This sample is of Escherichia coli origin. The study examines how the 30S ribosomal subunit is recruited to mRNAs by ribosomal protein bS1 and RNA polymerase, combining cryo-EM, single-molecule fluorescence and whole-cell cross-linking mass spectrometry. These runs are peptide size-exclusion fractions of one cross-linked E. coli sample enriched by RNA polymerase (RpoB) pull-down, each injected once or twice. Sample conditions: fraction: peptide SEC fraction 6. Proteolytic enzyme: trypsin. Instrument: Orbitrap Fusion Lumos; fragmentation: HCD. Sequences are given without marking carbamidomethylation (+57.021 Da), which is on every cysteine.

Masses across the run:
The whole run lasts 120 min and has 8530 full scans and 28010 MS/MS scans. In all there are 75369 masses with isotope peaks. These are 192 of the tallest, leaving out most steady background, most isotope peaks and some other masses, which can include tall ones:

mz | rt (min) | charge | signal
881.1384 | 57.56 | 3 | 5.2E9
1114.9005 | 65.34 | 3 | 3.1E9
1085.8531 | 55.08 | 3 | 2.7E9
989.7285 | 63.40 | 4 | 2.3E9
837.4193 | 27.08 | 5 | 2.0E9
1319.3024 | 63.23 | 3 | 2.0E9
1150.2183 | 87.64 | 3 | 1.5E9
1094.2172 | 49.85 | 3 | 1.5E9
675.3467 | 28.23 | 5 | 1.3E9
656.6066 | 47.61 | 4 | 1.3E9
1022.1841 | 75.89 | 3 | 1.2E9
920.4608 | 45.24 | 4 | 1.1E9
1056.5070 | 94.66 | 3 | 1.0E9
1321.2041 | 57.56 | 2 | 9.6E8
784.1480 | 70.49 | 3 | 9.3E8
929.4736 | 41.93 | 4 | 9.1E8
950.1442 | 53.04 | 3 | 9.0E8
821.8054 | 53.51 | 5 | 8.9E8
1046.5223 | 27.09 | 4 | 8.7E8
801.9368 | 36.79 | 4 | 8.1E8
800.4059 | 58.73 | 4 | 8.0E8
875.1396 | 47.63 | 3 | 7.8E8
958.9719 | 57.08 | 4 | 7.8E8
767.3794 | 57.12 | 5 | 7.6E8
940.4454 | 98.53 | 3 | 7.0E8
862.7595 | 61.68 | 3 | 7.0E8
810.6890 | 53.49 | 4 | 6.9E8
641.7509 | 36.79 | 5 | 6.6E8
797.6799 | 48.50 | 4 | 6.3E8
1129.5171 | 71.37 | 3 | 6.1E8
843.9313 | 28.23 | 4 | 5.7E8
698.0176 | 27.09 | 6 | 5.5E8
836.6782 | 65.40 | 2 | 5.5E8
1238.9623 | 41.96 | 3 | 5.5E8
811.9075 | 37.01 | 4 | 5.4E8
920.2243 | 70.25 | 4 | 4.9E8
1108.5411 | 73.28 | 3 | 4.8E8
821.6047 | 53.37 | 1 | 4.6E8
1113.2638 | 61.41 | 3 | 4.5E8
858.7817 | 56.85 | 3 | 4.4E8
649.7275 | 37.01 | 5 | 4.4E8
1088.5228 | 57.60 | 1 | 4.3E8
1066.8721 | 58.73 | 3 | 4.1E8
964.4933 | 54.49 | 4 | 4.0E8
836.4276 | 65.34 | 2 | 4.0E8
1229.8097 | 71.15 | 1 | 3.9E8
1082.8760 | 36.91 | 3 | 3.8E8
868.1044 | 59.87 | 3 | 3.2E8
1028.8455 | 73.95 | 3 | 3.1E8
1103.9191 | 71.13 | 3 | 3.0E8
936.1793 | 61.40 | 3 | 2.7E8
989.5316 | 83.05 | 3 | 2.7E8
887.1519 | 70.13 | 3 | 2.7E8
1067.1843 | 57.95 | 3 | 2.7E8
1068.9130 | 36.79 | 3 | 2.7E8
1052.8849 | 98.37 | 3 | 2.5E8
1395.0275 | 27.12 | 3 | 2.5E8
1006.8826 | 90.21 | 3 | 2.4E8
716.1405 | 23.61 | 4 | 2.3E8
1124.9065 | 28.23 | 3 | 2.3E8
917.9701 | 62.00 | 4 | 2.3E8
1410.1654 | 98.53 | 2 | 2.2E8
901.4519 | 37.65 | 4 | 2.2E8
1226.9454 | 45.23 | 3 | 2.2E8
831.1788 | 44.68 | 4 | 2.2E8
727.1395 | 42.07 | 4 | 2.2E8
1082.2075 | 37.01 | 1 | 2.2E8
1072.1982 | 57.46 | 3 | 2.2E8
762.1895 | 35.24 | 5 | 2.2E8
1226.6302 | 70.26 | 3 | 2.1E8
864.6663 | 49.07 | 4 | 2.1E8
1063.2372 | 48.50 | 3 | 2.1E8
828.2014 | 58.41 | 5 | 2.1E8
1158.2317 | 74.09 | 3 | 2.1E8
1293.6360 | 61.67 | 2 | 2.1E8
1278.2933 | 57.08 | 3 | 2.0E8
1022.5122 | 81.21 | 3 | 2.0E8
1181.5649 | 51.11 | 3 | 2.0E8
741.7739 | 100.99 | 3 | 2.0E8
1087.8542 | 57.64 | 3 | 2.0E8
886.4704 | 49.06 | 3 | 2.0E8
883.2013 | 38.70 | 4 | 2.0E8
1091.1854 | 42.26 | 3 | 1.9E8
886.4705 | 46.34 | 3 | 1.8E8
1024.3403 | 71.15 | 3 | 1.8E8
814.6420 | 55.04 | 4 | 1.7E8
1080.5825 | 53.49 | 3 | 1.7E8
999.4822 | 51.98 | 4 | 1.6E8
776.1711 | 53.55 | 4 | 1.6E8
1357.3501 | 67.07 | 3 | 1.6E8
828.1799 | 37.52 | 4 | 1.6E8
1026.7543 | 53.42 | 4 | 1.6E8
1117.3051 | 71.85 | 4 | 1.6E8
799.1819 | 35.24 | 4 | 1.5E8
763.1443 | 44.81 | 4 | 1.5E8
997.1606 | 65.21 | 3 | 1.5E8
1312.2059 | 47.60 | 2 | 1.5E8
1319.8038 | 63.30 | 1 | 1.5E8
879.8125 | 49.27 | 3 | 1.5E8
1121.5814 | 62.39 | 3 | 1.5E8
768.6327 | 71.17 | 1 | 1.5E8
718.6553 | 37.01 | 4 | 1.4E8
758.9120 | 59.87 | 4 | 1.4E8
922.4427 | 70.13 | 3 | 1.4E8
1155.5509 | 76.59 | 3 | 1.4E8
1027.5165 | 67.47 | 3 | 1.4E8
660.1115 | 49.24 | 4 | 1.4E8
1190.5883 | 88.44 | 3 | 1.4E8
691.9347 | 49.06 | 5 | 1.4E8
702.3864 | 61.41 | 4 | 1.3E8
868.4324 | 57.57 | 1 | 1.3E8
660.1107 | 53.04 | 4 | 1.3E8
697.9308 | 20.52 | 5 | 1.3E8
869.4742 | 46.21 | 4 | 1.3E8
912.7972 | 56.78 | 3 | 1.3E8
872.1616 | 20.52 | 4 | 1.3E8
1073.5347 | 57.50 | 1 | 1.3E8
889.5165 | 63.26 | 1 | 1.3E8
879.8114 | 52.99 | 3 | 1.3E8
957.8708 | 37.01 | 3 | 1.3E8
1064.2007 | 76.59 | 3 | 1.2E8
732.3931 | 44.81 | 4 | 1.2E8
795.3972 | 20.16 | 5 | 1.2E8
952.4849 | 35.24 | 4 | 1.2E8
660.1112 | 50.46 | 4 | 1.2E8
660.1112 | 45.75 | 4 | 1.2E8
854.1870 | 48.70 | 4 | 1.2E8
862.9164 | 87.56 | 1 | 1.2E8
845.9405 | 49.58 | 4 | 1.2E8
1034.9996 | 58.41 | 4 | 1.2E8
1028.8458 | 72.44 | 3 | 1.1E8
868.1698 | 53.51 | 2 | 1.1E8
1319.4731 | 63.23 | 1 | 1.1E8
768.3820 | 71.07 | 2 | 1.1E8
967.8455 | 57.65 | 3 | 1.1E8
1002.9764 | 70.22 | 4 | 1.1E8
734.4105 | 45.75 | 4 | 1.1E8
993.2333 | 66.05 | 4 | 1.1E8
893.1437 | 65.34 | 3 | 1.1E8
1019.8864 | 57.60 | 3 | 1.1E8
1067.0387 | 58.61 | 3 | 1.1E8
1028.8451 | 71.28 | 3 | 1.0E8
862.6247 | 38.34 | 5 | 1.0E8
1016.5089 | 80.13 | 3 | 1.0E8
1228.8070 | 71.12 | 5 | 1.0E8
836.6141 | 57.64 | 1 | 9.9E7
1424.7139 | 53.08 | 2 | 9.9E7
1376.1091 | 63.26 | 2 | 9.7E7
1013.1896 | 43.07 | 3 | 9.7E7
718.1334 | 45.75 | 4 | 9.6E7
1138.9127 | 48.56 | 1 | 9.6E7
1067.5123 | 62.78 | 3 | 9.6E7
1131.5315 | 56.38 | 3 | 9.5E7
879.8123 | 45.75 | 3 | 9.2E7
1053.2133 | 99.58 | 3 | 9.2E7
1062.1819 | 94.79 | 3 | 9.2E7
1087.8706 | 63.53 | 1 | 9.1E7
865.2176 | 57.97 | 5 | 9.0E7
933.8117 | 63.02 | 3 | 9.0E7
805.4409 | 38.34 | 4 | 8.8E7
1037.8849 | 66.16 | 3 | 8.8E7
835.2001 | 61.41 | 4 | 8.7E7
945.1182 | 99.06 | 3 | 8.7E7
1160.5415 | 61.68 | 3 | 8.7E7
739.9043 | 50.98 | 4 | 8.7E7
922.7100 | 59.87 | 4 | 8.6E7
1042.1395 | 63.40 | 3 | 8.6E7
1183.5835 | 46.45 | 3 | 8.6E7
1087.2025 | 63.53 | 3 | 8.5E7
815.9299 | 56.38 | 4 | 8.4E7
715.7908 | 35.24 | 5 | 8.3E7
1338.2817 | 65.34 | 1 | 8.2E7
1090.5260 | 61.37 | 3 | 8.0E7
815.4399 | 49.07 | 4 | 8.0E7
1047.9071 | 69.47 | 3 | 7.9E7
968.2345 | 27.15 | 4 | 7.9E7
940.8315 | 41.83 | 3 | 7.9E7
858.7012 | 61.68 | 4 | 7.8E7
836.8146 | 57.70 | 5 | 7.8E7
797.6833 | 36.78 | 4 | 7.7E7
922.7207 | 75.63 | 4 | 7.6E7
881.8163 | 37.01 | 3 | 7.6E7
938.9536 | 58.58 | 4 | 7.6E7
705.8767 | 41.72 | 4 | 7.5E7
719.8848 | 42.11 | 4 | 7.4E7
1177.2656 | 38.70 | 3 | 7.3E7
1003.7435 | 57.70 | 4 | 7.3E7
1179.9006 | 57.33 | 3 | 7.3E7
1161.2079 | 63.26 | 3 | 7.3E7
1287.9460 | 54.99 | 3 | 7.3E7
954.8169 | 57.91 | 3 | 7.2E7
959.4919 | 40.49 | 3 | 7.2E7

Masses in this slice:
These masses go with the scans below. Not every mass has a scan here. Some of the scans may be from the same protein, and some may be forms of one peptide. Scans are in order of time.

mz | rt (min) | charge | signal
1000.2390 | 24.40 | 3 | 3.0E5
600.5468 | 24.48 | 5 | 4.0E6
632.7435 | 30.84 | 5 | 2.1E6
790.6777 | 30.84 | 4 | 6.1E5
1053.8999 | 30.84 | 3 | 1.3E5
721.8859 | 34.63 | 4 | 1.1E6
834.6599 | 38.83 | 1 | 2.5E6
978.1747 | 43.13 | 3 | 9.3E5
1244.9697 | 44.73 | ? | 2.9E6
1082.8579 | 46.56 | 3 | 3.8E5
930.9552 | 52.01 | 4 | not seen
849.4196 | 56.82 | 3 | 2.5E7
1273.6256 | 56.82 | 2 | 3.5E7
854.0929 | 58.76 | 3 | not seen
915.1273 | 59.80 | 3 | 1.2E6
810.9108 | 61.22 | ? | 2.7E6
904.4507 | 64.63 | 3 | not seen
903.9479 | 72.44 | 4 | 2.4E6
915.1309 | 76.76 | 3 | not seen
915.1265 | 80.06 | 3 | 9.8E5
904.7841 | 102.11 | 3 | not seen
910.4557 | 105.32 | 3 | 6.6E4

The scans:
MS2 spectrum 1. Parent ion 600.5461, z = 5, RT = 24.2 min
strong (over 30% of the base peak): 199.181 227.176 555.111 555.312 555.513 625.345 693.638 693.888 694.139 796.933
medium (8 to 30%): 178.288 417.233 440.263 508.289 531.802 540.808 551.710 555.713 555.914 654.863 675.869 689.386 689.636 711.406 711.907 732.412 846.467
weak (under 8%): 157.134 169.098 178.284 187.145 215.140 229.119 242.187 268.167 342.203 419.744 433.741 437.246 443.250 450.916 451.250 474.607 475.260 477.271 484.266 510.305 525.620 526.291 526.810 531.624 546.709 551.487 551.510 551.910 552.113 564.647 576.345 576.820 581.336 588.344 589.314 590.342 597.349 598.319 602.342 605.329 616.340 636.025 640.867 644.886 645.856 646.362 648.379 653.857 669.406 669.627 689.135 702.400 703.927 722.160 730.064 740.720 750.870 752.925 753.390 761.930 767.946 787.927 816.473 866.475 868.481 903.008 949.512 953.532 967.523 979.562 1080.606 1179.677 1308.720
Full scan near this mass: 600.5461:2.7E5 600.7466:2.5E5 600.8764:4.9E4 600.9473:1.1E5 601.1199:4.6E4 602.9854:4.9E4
Proposed peptide: ILPAVNKGDALTLVELTPAQHFTKPPAR selected as M+1 - fairly confident, 90%
Source protein: DNA topoisomerase 1 (topA, P06612)
Peak labels: 199.18 is a2; 227.18 is b2; 268.17 is PAV internal; 342.20 is LVE internal; 417.23 is y11^3; 440.26 is y4; 443.25 is TLVE internal; 450.92 is y12^3; 451.25 is y12^3+i; 477.27 is y8^2; 510.31 is PAVNK internal; 531.62 is y14^3; 555.11 is y26^5; 555.31 is y26^5+i; 555.51 is y26^5+2i; 555.71 is y26^5+3i; 564.65 is y15^3; 576.82 is y10^2; 588.34 is b12-H2O^2; 597.35 is b12^2; 602.34 is y16^3; 616.34 is y11-H2O^2; 625.35 is y11^2; 636.03 is y17^3; 644.89 is b13-H2O^2; 669.41 is y6; 675.87 is y12^2; 732.41 is y13^2; 767.95 is b15^2; 787.93 is y14-H2O^2; 796.93 is y14^2; 816.47 is y7; 846.47 is y15^2; 868.48 is y24^3; 903.01 is y16^2; 953.53 is y8; 979.56 is b10

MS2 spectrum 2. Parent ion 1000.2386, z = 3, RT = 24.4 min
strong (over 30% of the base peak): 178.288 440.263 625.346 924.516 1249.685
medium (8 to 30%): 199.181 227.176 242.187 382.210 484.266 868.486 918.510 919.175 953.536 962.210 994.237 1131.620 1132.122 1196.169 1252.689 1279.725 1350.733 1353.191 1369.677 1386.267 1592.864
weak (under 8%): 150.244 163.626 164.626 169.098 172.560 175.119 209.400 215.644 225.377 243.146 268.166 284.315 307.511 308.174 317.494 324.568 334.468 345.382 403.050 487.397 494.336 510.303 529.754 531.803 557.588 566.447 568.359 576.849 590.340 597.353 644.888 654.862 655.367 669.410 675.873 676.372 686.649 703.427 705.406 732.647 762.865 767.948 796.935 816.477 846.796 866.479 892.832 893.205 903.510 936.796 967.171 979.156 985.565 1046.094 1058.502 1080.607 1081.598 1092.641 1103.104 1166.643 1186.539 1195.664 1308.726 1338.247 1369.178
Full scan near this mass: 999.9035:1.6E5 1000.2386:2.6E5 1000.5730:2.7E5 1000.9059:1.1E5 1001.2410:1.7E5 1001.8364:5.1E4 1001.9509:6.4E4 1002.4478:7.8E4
Proposed peptide: ILPAVNKGDALTLVELTPAQHFTKPPAR selected as M+1 - fairly confident, 90%
Source protein: DNA topoisomerase 1 (topA, P06612)
Peak labels: 175.12 is y1; 199.18 is a2; 227.18 is b2; 268.17 is PAV internal; 382.21 is PAVN internal; 440.26 is y4; 494.34 is b5; 510.30 is PAVNK internal; 568.36 is y5; 597.35 is b12^2; 625.35 is y11^2; 644.89 is b13-H2O^2; 669.41 is y6; 675.87 is y12^2; 676.37 is y12^2+i; 703.43 is b14^2; 767.95 is b15^2; 796.94 is y14^2; 816.48 is y7; 924.52 is y26^3; 953.54 is y8; 962.21 is y27^3; 994.24 is precursor-NH3^3; 1081.60 is y9; 1092.64 is b11; 1103.10 is y20^2; 1131.62 is y21^2; 1132.12 is y21^2+i; 1195.66 is y22^2; 1196.17 is y22^2+i; 1249.69 is y11; 1252.69 is y23^2; 1279.73 is b24^2; 1350.73 is y12; 1386.27 is y26^2; 1592.86 is y14

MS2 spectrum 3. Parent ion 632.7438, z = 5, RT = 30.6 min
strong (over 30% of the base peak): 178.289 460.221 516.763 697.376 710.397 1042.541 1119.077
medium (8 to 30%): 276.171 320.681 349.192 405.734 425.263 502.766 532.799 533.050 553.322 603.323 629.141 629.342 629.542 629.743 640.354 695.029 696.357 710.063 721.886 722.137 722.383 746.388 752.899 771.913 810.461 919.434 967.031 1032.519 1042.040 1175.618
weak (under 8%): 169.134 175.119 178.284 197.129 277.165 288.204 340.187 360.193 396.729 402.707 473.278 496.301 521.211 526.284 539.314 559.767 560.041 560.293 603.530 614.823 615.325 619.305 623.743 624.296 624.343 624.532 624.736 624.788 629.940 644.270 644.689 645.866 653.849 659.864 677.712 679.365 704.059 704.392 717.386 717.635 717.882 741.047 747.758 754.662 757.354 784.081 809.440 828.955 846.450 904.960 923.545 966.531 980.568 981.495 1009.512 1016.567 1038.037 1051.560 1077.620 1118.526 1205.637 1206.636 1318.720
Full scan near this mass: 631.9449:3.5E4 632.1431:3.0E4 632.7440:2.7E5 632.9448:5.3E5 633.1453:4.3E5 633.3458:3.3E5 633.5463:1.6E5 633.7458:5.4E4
Proposed peptide: FKEYVHDIPVYLIVHDNPGLLGSGAHLR - confident, 99%
Source protein: Glucokinase (glk, P0A6V9)
Peak labels: 169.13 is PV-CO internal; 175.12 is y1; 197.13 is PV internal; 276.17 is b2; 277.17 is y5^2; 288.20 is y2; 320.68 is y6^2; 340.19 is y7-H2O^2; 349.19 is y7^2; 360.19 is PVY internal; 396.73 is y8-H2O^2; 402.71 is b6^2; 405.73 is y8^2; 425.26 is y3; 460.22 is b7^2; 473.28 is IPVY internal; 496.30 is y4; 516.76 is b8^2; 539.31 is y11^2; 553.32 is y5; 614.82 is b10^2; 615.33 is b10^2+i; 629.14 is precursor-H2O^5; 629.34 is precursor-NH3^5; 629.54 is precursor-NH3^5+i; 629.74 is precursor-NH3^5+2i; 629.94 is precursor-NH3^5+3i; 640.35 is y6; 644.69 is y18^3; 653.85 is y13^2; 677.71 is y19^3; 679.37 is y7-H2O; 695.03 is b17^3; 696.36 is b11^2; 697.38 is y7; 710.06 is y20^3; 710.40 is y20^3+i; 722.38 is y14^2; 746.39 is b19^3; 747.76 is y21^3; 752.90 is b12^2; 771.91 is y15^2; 784.08 is b20^3; 809.44 is b13^2; 810.46 is y8; 919.43 is b7; 923.55 is y9; 966.53 is y18^2; 967.03 is y18^2+i; 980.57 is y10; 1032.52 is b8; 1042.04 is b17^2; 1042.54 is b17^2+i; 1077.62 is y11; 1119.08 is b19^2; 1175.62 is b20^2

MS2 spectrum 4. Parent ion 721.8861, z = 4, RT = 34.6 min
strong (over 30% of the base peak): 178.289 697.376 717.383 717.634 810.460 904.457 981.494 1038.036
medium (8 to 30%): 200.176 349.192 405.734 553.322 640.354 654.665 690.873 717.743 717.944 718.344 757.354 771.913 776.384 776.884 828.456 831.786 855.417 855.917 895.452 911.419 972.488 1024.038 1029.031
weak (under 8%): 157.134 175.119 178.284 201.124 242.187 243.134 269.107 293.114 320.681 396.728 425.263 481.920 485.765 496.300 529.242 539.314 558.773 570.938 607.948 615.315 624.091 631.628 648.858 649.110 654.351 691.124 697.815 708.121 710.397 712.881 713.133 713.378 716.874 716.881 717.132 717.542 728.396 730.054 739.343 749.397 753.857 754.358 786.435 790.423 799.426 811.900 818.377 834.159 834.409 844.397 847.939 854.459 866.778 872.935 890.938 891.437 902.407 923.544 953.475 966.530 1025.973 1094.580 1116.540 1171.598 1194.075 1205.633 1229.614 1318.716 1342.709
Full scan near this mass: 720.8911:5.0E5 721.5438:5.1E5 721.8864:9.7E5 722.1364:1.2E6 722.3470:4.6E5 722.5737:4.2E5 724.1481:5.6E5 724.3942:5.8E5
Against scan 3, the neutral mass is about 275.17 Da lighter. Recurring here: that scan's y7, y7^2, y8, y8^2, y9, y11^2, y15^2 and y18^2. Shifted by that mass, divided by the ion's charge: that scan's b8 to 757.35 (b6 here), b11^2 to 558.77 (b9^2 here), b12^2 to 615.32 (b10^2 here), b17^2 to 904.46 (b15^2 here), b19^2 to 981.49 (b17^2 here).
Proposed peptide: EYVHDIPVYLIVHDNPGLLGSGAHLR - confident, 99%
Source protein: Glucokinase (glk, P0A6V9)
Peak labels: 175.12 is y1; 293.11 is b2; 320.68 is y6^2; 349.19 is y7^2; 396.73 is y8-H2O^2; 405.73 is y8^2; 425.26 is y3; 481.92 is y14^3; 496.30 is y4; 529.24 is b4; 539.31 is y11^2; 553.32 is y5; 558.77 is b9^2; 615.32 is b10^2; 624.09 is y23^4; 640.35 is y6; 648.86 is y24^4; 649.11 is y24^4+i; 654.67 is b17^3; 697.38 is y7; 713.38 is y14-H2O^2; 717.38 is precursor-H2O^4; 717.63 is precursor-NH3^4; 730.05 is b19^3; 739.34 is b6-H2O; 757.35 is b6; 771.91 is y15^2; 810.46 is y8; 828.46 is y16^2; 831.79 is y23^3; 895.45 is b15-H2O^2; 904.46 is b15^2; 923.54 is y9; 953.48 is b8; 966.53 is y18^2; 972.49 is b17-H2O^2; 981.49 is b17^2; 1029.03 is b18-H2O^2; 1038.04 is b18^2; 1094.58 is b19^2; 1116.54 is b9; 1229.61 is b10; 1342.71 is b11

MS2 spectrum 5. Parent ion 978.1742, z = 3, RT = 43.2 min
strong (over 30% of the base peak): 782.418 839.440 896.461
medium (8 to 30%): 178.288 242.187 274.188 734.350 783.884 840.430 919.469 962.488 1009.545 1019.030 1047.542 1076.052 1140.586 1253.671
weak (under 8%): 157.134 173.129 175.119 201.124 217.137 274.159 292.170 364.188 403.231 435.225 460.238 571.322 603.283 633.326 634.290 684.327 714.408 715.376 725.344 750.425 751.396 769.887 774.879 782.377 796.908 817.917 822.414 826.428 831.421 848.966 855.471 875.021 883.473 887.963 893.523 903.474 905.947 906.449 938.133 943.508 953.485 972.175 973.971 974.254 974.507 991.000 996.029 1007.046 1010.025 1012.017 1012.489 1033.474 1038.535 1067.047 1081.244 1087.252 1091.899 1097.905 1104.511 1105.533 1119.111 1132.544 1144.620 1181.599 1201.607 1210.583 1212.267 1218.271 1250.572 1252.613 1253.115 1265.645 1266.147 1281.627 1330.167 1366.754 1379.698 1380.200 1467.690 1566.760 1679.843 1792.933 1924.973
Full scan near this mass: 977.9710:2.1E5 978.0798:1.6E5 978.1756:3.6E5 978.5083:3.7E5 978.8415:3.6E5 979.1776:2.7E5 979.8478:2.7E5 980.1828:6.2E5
Proposed peptide: SLYAGAAHGPSPTAGEVLIMLGGPNPAEVR - confident, 99%
Source protein: Bacterial microcompartment shell protein EutL (eutL, P76541)
Peak labels: 173.13 is a2; 175.12 is y1; 201.12 is b2; 274.19 is y2; 364.19 is b3; 403.23 is y3; 435.23 is b4; 571.32 is y5; 725.34 is b16-H2O^2; 734.35 is b16^2; 774.88 is b17-H2O^2; 782.42 is y7; 783.88 is b17^2; 822.41 is y8-NH3; 831.42 is b18-H2O^2; 839.44 is y8; 840.43 is b18^2; 887.96 is b19-H2O^2; 896.46 is y9; 953.49 is b20-H2O^2; 962.49 is b20^2; 972.18 is precursor-H2O^3; 996.03 is y20-NH3^2; 1009.55 is y10; 1010.03 is b21-H2O^2; 1012.49 is b11; 1019.03 is b21^2; 1038.54 is b22-H2O^2; 1047.54 is b22^2; 1067.05 is b23-H2O^2; 1076.05 is b23^2; 1140.59 is y11; 1181.60 is b25^2; 1210.58 is b13; 1253.67 is y12; 1265.65 is b27^2; 1266.15 is b27^2+i; 1281.63 is b14; 1330.17 is b28^2; 1366.75 is y13; 1379.70 is b29^2; 1380.20 is b29^2+i; 1467.69 is b16; 1566.76 is b17; 1679.84 is b18; 1792.93 is b19

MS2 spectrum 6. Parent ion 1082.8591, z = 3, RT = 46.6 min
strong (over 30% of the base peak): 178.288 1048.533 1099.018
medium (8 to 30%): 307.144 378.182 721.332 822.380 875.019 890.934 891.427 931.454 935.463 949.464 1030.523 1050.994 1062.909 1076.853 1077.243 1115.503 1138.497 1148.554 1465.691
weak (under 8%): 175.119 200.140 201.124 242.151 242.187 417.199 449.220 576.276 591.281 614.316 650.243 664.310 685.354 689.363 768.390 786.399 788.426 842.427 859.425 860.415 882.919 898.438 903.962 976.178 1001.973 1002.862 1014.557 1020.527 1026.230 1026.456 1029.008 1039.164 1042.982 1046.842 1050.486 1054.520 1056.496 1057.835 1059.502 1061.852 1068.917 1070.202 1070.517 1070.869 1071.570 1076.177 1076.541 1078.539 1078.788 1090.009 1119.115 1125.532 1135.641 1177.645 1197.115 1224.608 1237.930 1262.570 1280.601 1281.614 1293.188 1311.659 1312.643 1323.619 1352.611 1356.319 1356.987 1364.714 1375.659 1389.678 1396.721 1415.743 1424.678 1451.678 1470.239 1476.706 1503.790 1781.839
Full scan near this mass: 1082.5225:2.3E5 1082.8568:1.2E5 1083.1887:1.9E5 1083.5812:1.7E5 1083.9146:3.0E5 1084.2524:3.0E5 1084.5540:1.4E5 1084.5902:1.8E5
Proposed peptide: SADVQLATYVPPPSETNYSAAFLTGSQAACK selected as M+2 - confident, 99%
Source protein: Bacterial microcompartment shell protein EutL (eutL, P76541)
Peak labels: 307.14 is y2; 378.18 is y3; 449.22 is y4; 614.32 is b6; 664.31 is y6; 685.35 is b7; 721.33 is y7; 768.39 is b8-H2O; 786.40 is b8; 822.38 is y8; 931.45 is b9-H2O; 935.46 is y9; 949.46 is b9; 1001.97 is y19^2; 1030.52 is b10-H2O; 1048.53 is b10; 1050.49 is y20^2; 1050.99 is y20^2+i; 1076.18 is precursor-H2O^3; 1090.01 is y21-H2O^2; 1099.02 is y21^2; 1148.55 is y22^2; 1224.61 is y12; 1280.60 is y24^2

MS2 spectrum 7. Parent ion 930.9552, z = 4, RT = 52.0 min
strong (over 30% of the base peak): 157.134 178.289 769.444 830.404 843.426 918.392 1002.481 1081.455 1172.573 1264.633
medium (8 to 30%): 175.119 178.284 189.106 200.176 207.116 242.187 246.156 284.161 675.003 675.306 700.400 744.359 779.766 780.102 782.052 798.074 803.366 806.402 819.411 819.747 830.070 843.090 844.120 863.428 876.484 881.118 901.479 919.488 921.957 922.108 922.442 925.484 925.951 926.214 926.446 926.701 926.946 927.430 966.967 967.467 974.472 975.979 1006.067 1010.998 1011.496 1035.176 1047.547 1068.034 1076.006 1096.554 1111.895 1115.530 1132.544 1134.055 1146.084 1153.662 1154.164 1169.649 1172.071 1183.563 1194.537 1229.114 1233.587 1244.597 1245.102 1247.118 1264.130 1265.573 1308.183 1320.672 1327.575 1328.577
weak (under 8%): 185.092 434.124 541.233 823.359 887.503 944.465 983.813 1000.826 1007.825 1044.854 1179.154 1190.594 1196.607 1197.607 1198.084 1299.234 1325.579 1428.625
Proposed peptide: GFAWLYQHYYHQPLQAPEIIALYDQGDEQAR - fairly confident, 90%
Source protein: N-acetyl-D-glucosamine kinase (nagK, P75959)
Peak labels: 175.12 is y1; 246.16 is y2; 541.23 is y9^2; 675.31 is y6; 798.07 is y21^3; 803.37 is y7; 819.41 is b20^3; 819.75 is b20^3+i; 843.09 is b21^3; 918.39 is y8; 926.45 is precursor-H2O^4; 926.70 is precursor-NH3^4; 926.95 is precursor-NH3^4+i; 966.97 is b15^2; 967.47 is b15^2+i; 1002.48 is b16^2; 1035.18 is b26^3; 1081.46 is y9; 1115.53 is b18^2; 1172.07 is b19^2; 1172.57 is b19^2+i; 1194.54 is y10; 1196.61 is y21^2; 1264.13 is b21^2; 1264.63 is b21^2+i; 1265.57 is y11; 1320.67 is b22^2

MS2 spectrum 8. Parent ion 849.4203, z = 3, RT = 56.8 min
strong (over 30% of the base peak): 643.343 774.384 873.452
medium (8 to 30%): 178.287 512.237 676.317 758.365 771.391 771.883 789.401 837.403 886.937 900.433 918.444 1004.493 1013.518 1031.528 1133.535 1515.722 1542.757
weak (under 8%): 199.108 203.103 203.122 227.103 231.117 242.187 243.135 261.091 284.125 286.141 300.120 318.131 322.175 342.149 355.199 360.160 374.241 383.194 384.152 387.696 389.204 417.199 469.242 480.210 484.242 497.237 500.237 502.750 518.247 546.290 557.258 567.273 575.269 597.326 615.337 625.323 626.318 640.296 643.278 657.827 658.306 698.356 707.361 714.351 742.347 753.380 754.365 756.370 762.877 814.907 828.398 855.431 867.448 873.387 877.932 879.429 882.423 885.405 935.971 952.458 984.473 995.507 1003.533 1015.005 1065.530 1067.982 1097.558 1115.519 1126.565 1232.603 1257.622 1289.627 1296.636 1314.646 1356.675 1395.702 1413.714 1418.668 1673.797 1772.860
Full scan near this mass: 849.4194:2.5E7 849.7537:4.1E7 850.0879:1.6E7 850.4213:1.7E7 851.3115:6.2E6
Proposed peptide: TTDVTGTIELPEGVEMVMPGDNIK - confident, 99%
Source protein: Elongation factor Tu (tufA, P0A6N3)
Peak labels: 199.11 is PE-CO internal; 203.10 is b2; 203.12 is MV-CO internal; 227.10 is PE internal; 231.12 is MV internal; 242.19 is y2-H2O; 243.14 is IE internal; 261.09 is EM internal; 284.13 is PEG internal; 286.14 is EGV internal; 300.12 is b3-H2O; 318.13 is b3; 322.18 is y6^2; 342.15 is VEM-H2O internal; 360.16 is VEM internal; 374.24 is y3; 383.19 is PEGV internal; 384.15 is PGDN internal; 387.70 is y7^2; 389.20 is a4; 417.20 is b4; 497.24 is PGDNI internal; 500.24 is b5-H2O; 502.75 is y9^2; 512.24 is PEGVE internal; 518.25 is b5; 546.29 is y5; 557.26 is b6-H2O; 567.27 is y10^2; 575.27 is b6; 626.32 is y6-NH3; 643.28 is PEGVEM internal; 643.34 is y6; 658.31 is b7-H2O; 676.32 is b7; 756.37 is y7-H2O; 758.37 is y14^2; 771.39 is b8-H2O; 774.38 is y7; 789.40 is b8; 814.91 is y15^2; 873.45 is y8; 879.43 is y16^2; 900.43 is b9-H2O; 918.44 is b9; 935.97 is y17^2; 1003.53 is a10; 1004.49 is y9; 1013.52 is b10-H2O; 1015.01 is y19^2; 1031.53 is b10; 1065.53 is y20^2; 1115.52 is y10-H2O; 1133.54 is y10; 1232.60 is y11; 1257.62 is b12; 1289.63 is y12; 1296.64 is b13-H2O; 1314.65 is b13; 1395.70 is b14-H2O; 1413.71 is b14; 1418.67 is y13; 1515.72 is y14; 1542.76 is b15; 1673.80 is b16; 1772.86 is b17

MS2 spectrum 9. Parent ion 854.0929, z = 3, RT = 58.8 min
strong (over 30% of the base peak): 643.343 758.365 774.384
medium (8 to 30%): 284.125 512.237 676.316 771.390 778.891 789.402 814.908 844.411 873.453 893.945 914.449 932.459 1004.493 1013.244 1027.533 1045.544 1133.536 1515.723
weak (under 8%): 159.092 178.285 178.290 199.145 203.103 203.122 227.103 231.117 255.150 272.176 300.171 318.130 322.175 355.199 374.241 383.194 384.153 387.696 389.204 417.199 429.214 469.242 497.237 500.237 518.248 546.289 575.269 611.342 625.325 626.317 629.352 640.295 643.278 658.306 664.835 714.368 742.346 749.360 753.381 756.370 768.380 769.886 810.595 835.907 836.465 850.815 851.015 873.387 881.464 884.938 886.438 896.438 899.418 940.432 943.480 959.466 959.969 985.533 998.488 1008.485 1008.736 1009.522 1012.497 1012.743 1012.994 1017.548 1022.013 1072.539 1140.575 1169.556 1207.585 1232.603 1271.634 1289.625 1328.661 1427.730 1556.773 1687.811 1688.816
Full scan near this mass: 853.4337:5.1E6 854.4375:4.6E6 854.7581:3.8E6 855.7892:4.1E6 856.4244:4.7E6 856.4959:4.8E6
Relative to scan 8, this peptide measures about 14.02 Da heavier. The peaks in common include that scan's y8, y9, y10, y11, y12, y14, y14^2 and y15^2. Shifted by that mass: scan 8's b9 to 932.46, b10 to 1045.54, b12 to 1271.63, b13 to 1328.66, b14 to 1427.73.
Proposed peptide: TTDVTGTIE(+14.02)LPEGVEMVMPGDNIK - fairly confident, 90%
Source protein: Elongation factor Tu (tufA, P0A6N3)
Peak labels: 203.10 is b2; 203.12 is MV-CO internal; 227.10 is PE internal; 231.12 is MV internal; 284.13 is PEG internal; 318.13 is b3; 322.18 is y6^2; 374.24 is y3; 383.19 is PEGV internal; 384.15 is PGDN internal; 387.70 is y7^2; 389.20 is a4; 417.20 is b4; 497.24 is PGDNI internal; 500.24 is b5-H2O; 512.24 is PEGVE internal; 518.25 is b5; 546.29 is y5; 575.27 is b6; 626.32 is y6-NH3; 643.28 is PEGVEM internal; 643.34 is y6; 658.31 is b7-H2O; 676.32 is b7; 749.36 is y14-H2O^2; 756.37 is y7-H2O; 758.37 is y14^2; 771.39 is b8-H2O; 774.38 is y7; 789.40 is b8; 814.91 is y15^2; 873.45 is y8; 886.44 is y16^2; 914.45 is b9-H2O; 932.46 is b9; 1004.49 is y9; 1017.55 is a10; 1022.01 is y19^2; 1027.53 is b10-H2O; 1045.54 is b10; 1072.54 is y20^2; 1133.54 is y10; 1232.60 is y11; 1271.63 is b12; 1289.63 is y12; 1328.66 is b13; 1427.73 is b14; 1515.72 is y14; 1556.77 is b15; 1687.81 is b16; 1688.82 is b16+i

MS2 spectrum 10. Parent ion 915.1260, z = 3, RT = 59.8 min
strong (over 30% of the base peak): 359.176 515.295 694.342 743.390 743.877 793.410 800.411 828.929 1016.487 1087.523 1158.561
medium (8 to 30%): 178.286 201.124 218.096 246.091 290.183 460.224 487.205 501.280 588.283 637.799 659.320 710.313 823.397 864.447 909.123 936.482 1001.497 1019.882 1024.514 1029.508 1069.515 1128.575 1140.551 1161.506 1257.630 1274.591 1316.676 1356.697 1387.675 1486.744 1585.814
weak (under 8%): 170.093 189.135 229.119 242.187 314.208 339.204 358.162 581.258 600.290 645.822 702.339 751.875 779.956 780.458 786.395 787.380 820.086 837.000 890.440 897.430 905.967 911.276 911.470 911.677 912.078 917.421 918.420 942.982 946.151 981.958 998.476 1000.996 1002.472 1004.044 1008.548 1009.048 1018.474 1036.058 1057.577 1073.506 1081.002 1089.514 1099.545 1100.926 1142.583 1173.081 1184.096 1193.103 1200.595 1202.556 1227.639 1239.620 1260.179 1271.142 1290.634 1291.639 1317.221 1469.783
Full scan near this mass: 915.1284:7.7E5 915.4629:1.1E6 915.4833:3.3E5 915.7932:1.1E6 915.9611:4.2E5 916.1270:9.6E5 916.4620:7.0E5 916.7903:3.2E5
Proposed peptide: NMITGAAQMDGAILVVAATDGPMPQTR(+14.02) - fairly confident, 90%
Source protein: Elongation factor Tu (tufA, P0A6N3)
Peak labels: 189.14 is y1; 218.10 is a2; 246.09 is b2; 290.18 is y2; 359.18 is b3; 460.22 is b4; 515.30 is y4; 588.28 is b6; 659.32 is b7; 743.39 is y6; 787.38 is b8; 800.41 is y7; 897.43 is y8-H2O; 909.12 is precursor-H2O^3; 918.42 is b9; 998.48 is y9-H2O; 1016.49 is y9; 1069.52 is y10-H2O; 1087.52 is y10; 1140.55 is y11-H2O; 1142.58 is y23^2; 1158.56 is y11; 1161.51 is b12; 1184.10 is y24-H2O^2; 1193.10 is y24^2; 1239.62 is y12-H2O; 1257.63 is y12; 1274.59 is b13; 1356.70 is y13; 1387.68 is b14; 1469.78 is y14; 1486.74 is b15; 1585.81 is b16

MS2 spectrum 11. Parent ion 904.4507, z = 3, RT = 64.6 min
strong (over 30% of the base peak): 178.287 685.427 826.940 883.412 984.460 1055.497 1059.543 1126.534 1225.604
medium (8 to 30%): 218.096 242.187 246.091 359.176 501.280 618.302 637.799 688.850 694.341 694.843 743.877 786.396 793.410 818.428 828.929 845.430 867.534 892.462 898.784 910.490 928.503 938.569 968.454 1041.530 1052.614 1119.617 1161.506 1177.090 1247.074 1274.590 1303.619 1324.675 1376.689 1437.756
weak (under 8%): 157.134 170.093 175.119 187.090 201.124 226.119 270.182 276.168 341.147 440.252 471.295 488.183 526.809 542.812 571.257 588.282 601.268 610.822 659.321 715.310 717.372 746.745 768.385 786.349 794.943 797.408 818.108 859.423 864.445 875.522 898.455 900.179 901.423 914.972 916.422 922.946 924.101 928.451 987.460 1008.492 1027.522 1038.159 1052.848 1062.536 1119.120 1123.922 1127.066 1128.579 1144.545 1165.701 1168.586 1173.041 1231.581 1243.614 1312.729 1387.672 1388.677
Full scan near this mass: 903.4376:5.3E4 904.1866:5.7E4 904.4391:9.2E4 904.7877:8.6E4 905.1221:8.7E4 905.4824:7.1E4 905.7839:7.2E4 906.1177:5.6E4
Proposed peptide: no confident match

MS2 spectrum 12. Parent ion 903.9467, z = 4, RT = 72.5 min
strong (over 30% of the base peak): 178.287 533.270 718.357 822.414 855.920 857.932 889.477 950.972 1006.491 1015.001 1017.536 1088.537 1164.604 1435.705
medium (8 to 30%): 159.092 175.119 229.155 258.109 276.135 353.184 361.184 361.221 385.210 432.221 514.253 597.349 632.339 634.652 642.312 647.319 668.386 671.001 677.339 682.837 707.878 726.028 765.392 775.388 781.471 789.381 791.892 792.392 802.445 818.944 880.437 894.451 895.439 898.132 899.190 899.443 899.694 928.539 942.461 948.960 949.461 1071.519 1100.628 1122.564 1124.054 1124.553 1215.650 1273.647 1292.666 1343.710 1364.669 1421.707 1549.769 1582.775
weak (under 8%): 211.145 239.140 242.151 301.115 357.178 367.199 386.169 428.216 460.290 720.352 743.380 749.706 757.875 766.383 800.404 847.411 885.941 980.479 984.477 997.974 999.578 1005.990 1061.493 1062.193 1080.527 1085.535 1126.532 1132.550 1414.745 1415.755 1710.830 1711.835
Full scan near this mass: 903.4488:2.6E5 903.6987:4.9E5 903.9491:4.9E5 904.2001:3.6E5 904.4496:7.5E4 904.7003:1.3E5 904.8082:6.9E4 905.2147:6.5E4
Proposed peptide: AGLDAM(+15.99)VAHIENGAAFQWANDAQDTAFLAHVVSR - fairly confident, 90%
Source protein: a variant or close relative of Bacterial microcompartment shell protein EutL (eutL, P76541)
Peak labels: 159.09 is Imm-W; 175.12 is y1; 242.15 is b3; 276.14 is FQ internal; 301.12 is ENG internal; 357.18 is b4; 361.22 is y3; 428.22 is b5; 460.29 is y4; 597.35 is y5; 668.39 is y6; 707.88 is y13^2; 726.03 is y19^3; 749.71 is y20^3; 765.39 is y14^2; 781.47 is y7; 792.39 is y22^3; 822.41 is y15^2; 857.93 is y16^2; 899.44 is precursor-H2O^4; 899.69 is precursor-H2O^4+i; 928.54 is y8; 942.46 is y17-NH3^2; 950.97 is y17^2; 980.48 is y27^3; 999.58 is y9; 1005.99 is y18-H2O^2; 1006.49 is y18-NH3^2; 1015.00 is y18^2; 1088.54 is y19^2; 1100.63 is y10; 1124.05 is y20^2; 1124.55 is b11; 1215.65 is y11; 1343.71 is y12; 1414.75 is y13; 1415.76 is y13+i

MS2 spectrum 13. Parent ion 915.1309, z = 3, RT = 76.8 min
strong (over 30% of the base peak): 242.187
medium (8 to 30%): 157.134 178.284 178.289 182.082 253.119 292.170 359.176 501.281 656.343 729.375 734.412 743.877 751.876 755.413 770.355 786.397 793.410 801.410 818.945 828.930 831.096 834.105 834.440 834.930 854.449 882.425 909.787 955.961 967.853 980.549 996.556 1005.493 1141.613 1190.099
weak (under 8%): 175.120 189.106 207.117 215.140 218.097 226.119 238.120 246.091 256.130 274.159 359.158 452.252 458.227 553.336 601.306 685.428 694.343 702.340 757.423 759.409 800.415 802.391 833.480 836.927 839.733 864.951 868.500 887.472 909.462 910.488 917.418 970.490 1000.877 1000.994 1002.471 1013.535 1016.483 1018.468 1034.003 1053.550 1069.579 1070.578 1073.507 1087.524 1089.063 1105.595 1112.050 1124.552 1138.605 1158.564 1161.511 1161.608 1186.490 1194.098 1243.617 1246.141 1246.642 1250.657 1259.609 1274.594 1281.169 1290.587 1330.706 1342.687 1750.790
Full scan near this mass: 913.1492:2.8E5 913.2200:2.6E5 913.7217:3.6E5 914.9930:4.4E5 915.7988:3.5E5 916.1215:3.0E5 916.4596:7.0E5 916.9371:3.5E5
Proposed peptide: no peptide assigned

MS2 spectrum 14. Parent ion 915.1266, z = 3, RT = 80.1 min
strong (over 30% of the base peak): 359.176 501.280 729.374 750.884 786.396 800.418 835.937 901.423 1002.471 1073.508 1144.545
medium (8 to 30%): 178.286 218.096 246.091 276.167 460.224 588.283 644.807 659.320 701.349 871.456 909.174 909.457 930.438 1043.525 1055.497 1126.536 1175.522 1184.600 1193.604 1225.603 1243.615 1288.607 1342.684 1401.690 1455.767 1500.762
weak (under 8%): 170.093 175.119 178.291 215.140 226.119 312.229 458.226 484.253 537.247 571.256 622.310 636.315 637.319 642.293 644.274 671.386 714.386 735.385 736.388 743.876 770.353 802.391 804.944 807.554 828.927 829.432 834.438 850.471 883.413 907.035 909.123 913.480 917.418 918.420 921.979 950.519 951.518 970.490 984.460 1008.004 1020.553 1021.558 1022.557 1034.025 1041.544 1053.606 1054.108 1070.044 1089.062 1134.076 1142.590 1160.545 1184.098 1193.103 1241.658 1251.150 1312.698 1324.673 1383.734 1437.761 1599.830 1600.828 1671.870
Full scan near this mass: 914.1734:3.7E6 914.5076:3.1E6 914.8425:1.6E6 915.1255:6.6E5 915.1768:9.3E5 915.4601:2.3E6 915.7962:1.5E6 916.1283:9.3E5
Proposed peptide: not identified

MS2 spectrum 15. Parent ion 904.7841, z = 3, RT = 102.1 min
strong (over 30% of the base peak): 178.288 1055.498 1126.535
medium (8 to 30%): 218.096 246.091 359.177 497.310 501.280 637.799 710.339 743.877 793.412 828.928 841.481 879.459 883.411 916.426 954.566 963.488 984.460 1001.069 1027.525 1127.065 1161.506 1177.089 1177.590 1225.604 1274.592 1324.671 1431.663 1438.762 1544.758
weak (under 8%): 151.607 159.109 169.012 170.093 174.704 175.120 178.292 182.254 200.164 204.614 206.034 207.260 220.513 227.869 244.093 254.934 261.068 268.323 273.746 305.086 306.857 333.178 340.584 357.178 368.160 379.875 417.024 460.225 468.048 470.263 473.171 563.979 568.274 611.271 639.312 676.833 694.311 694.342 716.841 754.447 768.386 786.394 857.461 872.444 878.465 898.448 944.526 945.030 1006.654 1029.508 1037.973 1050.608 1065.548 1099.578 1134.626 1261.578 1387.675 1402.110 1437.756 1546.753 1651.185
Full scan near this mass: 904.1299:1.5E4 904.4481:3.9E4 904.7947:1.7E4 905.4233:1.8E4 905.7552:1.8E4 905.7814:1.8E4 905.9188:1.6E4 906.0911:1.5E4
Proposed peptide: no peptide assigned

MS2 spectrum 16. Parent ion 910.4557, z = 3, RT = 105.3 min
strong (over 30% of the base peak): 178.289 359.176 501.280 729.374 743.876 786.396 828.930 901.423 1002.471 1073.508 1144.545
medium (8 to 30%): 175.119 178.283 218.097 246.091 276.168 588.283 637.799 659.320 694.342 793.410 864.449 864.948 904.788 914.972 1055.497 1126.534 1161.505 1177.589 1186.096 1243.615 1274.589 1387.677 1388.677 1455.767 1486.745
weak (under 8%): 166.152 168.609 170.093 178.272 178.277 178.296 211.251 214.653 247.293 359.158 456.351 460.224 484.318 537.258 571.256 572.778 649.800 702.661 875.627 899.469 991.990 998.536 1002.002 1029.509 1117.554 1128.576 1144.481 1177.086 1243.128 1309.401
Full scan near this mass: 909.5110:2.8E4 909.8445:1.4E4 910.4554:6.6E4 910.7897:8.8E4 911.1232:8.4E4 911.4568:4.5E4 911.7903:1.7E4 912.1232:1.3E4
Relative to scan 10, the neutral mass is about 14.01 Da lighter. The peaks in common include scan 10's b3, b4, b6, b7, b12, b13, b14 and b15. Moved by the same mass: that scan's y1 to 175.12, y2 to 276.17, y4 to 501.28, y6 to 729.37, y7 to 786.40.
Proposed peptide: NMITGAAQMDGAILVVAATDGPMPQTR - confident, 99%
Source protein: Elongation factor Tu (tufA, P0A6N3)
Peak labels: 175.12 is y1; 218.10 is a2; 246.09 is b2; 276.17 is y2; 359.16 is AATD internal; 359.18 is b3; 460.22 is b4; 501.28 is y4; 537.26 is y10^2; 571.26 is b6-NH3; 572.78 is y11^2; 588.28 is b6; 659.32 is b7; 729.37 is y6; 786.40 is y7; 901.42 is y8; 904.79 is precursor-NH3^3; 1002.47 is y9; 1055.50 is y10-H2O; 1073.51 is y10; 1126.53 is y11-H2O; 1144.48 is b12-NH3; 1144.55 is y11; 1161.51 is b12; 1177.09 is y24-H2O^2; 1177.59 is y24-NH3^2; 1186.10 is y24^2; 1243.62 is y12; 1274.59 is b13; 1387.68 is b14; 1388.68 is b14+i; 1455.77 is y14; 1486.75 is b15

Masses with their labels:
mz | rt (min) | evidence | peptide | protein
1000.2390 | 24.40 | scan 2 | ILPAVNKGDALTLVELTPAQHFTKPPAR selected as M+1 | topA
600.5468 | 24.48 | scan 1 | ILPAVNKGDALTLVELTPAQHFTKPPAR selected as M+1 | topA
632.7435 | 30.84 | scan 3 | FKEYVHDIPVYLIVHDNPGLLGSGAHLR | glk
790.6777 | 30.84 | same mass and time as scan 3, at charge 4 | FKEYVHDIPVYLIVHDNPGLLGSGAHLR | glk
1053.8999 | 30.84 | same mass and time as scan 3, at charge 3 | FKEYVHDIPVYLIVHDNPGLLGSGAHLR | glk
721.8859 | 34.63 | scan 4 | EYVHDIPVYLIVHDNPGLLGSGAHLR | glk
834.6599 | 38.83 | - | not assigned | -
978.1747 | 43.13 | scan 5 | SLYAGAAHGPSPTAGEVLIMLGGPNPAEVR | eutL
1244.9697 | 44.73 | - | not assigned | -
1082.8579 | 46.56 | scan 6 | SADVQLATYVPPPSETNYSAAFLTGSQAACK selected as M+2 | eutL
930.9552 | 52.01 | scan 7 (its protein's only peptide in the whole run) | GFAWLYQHYYHQPLQAPEIIALYDQGDEQAR | nagK (rests on one peptide)
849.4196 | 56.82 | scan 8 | TTDVTGTIELPEGVEMVMPGDNIK | tufA
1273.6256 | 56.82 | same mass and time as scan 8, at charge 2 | TTDVTGTIELPEGVEMVMPGDNIK | tufA
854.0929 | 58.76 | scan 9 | TTDVTGTIE(+14.02)LPEGVEMVMPGDNIK | tufA
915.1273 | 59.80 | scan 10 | NMITGAAQMDGAILVVAATDGPMPQTR(+14.02) | tufA
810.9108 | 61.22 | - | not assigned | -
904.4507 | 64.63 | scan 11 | not assigned | -
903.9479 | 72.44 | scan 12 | AGLDAM(+15.99)VAHIENGAAFQWANDAQDTAFLAHVVSR | a variant or close relative of eutL
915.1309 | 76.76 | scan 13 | not assigned | -
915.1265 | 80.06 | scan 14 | not assigned | -
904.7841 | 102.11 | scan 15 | not assigned | -
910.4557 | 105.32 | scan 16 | NMITGAAQMDGAILVVAATDGPMPQTR | tufA

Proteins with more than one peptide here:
- Scans 3 and 4: 2 peptides of Glucokinase (glk, P0A6V9). These scans cover residues 287-314 of its 321 residues.
- Scans 5, 6 and 12: 3 peptides of Bacterial microcompartment shell protein EutL (eutL, P76541) or of its close relatives.
- Scans 8, 9, 10 and 16: 2 peptides of Elongation factor Tu (tufA, P0A6N3). These scans cover residues 91-117 and 335-358 of its 394 residues.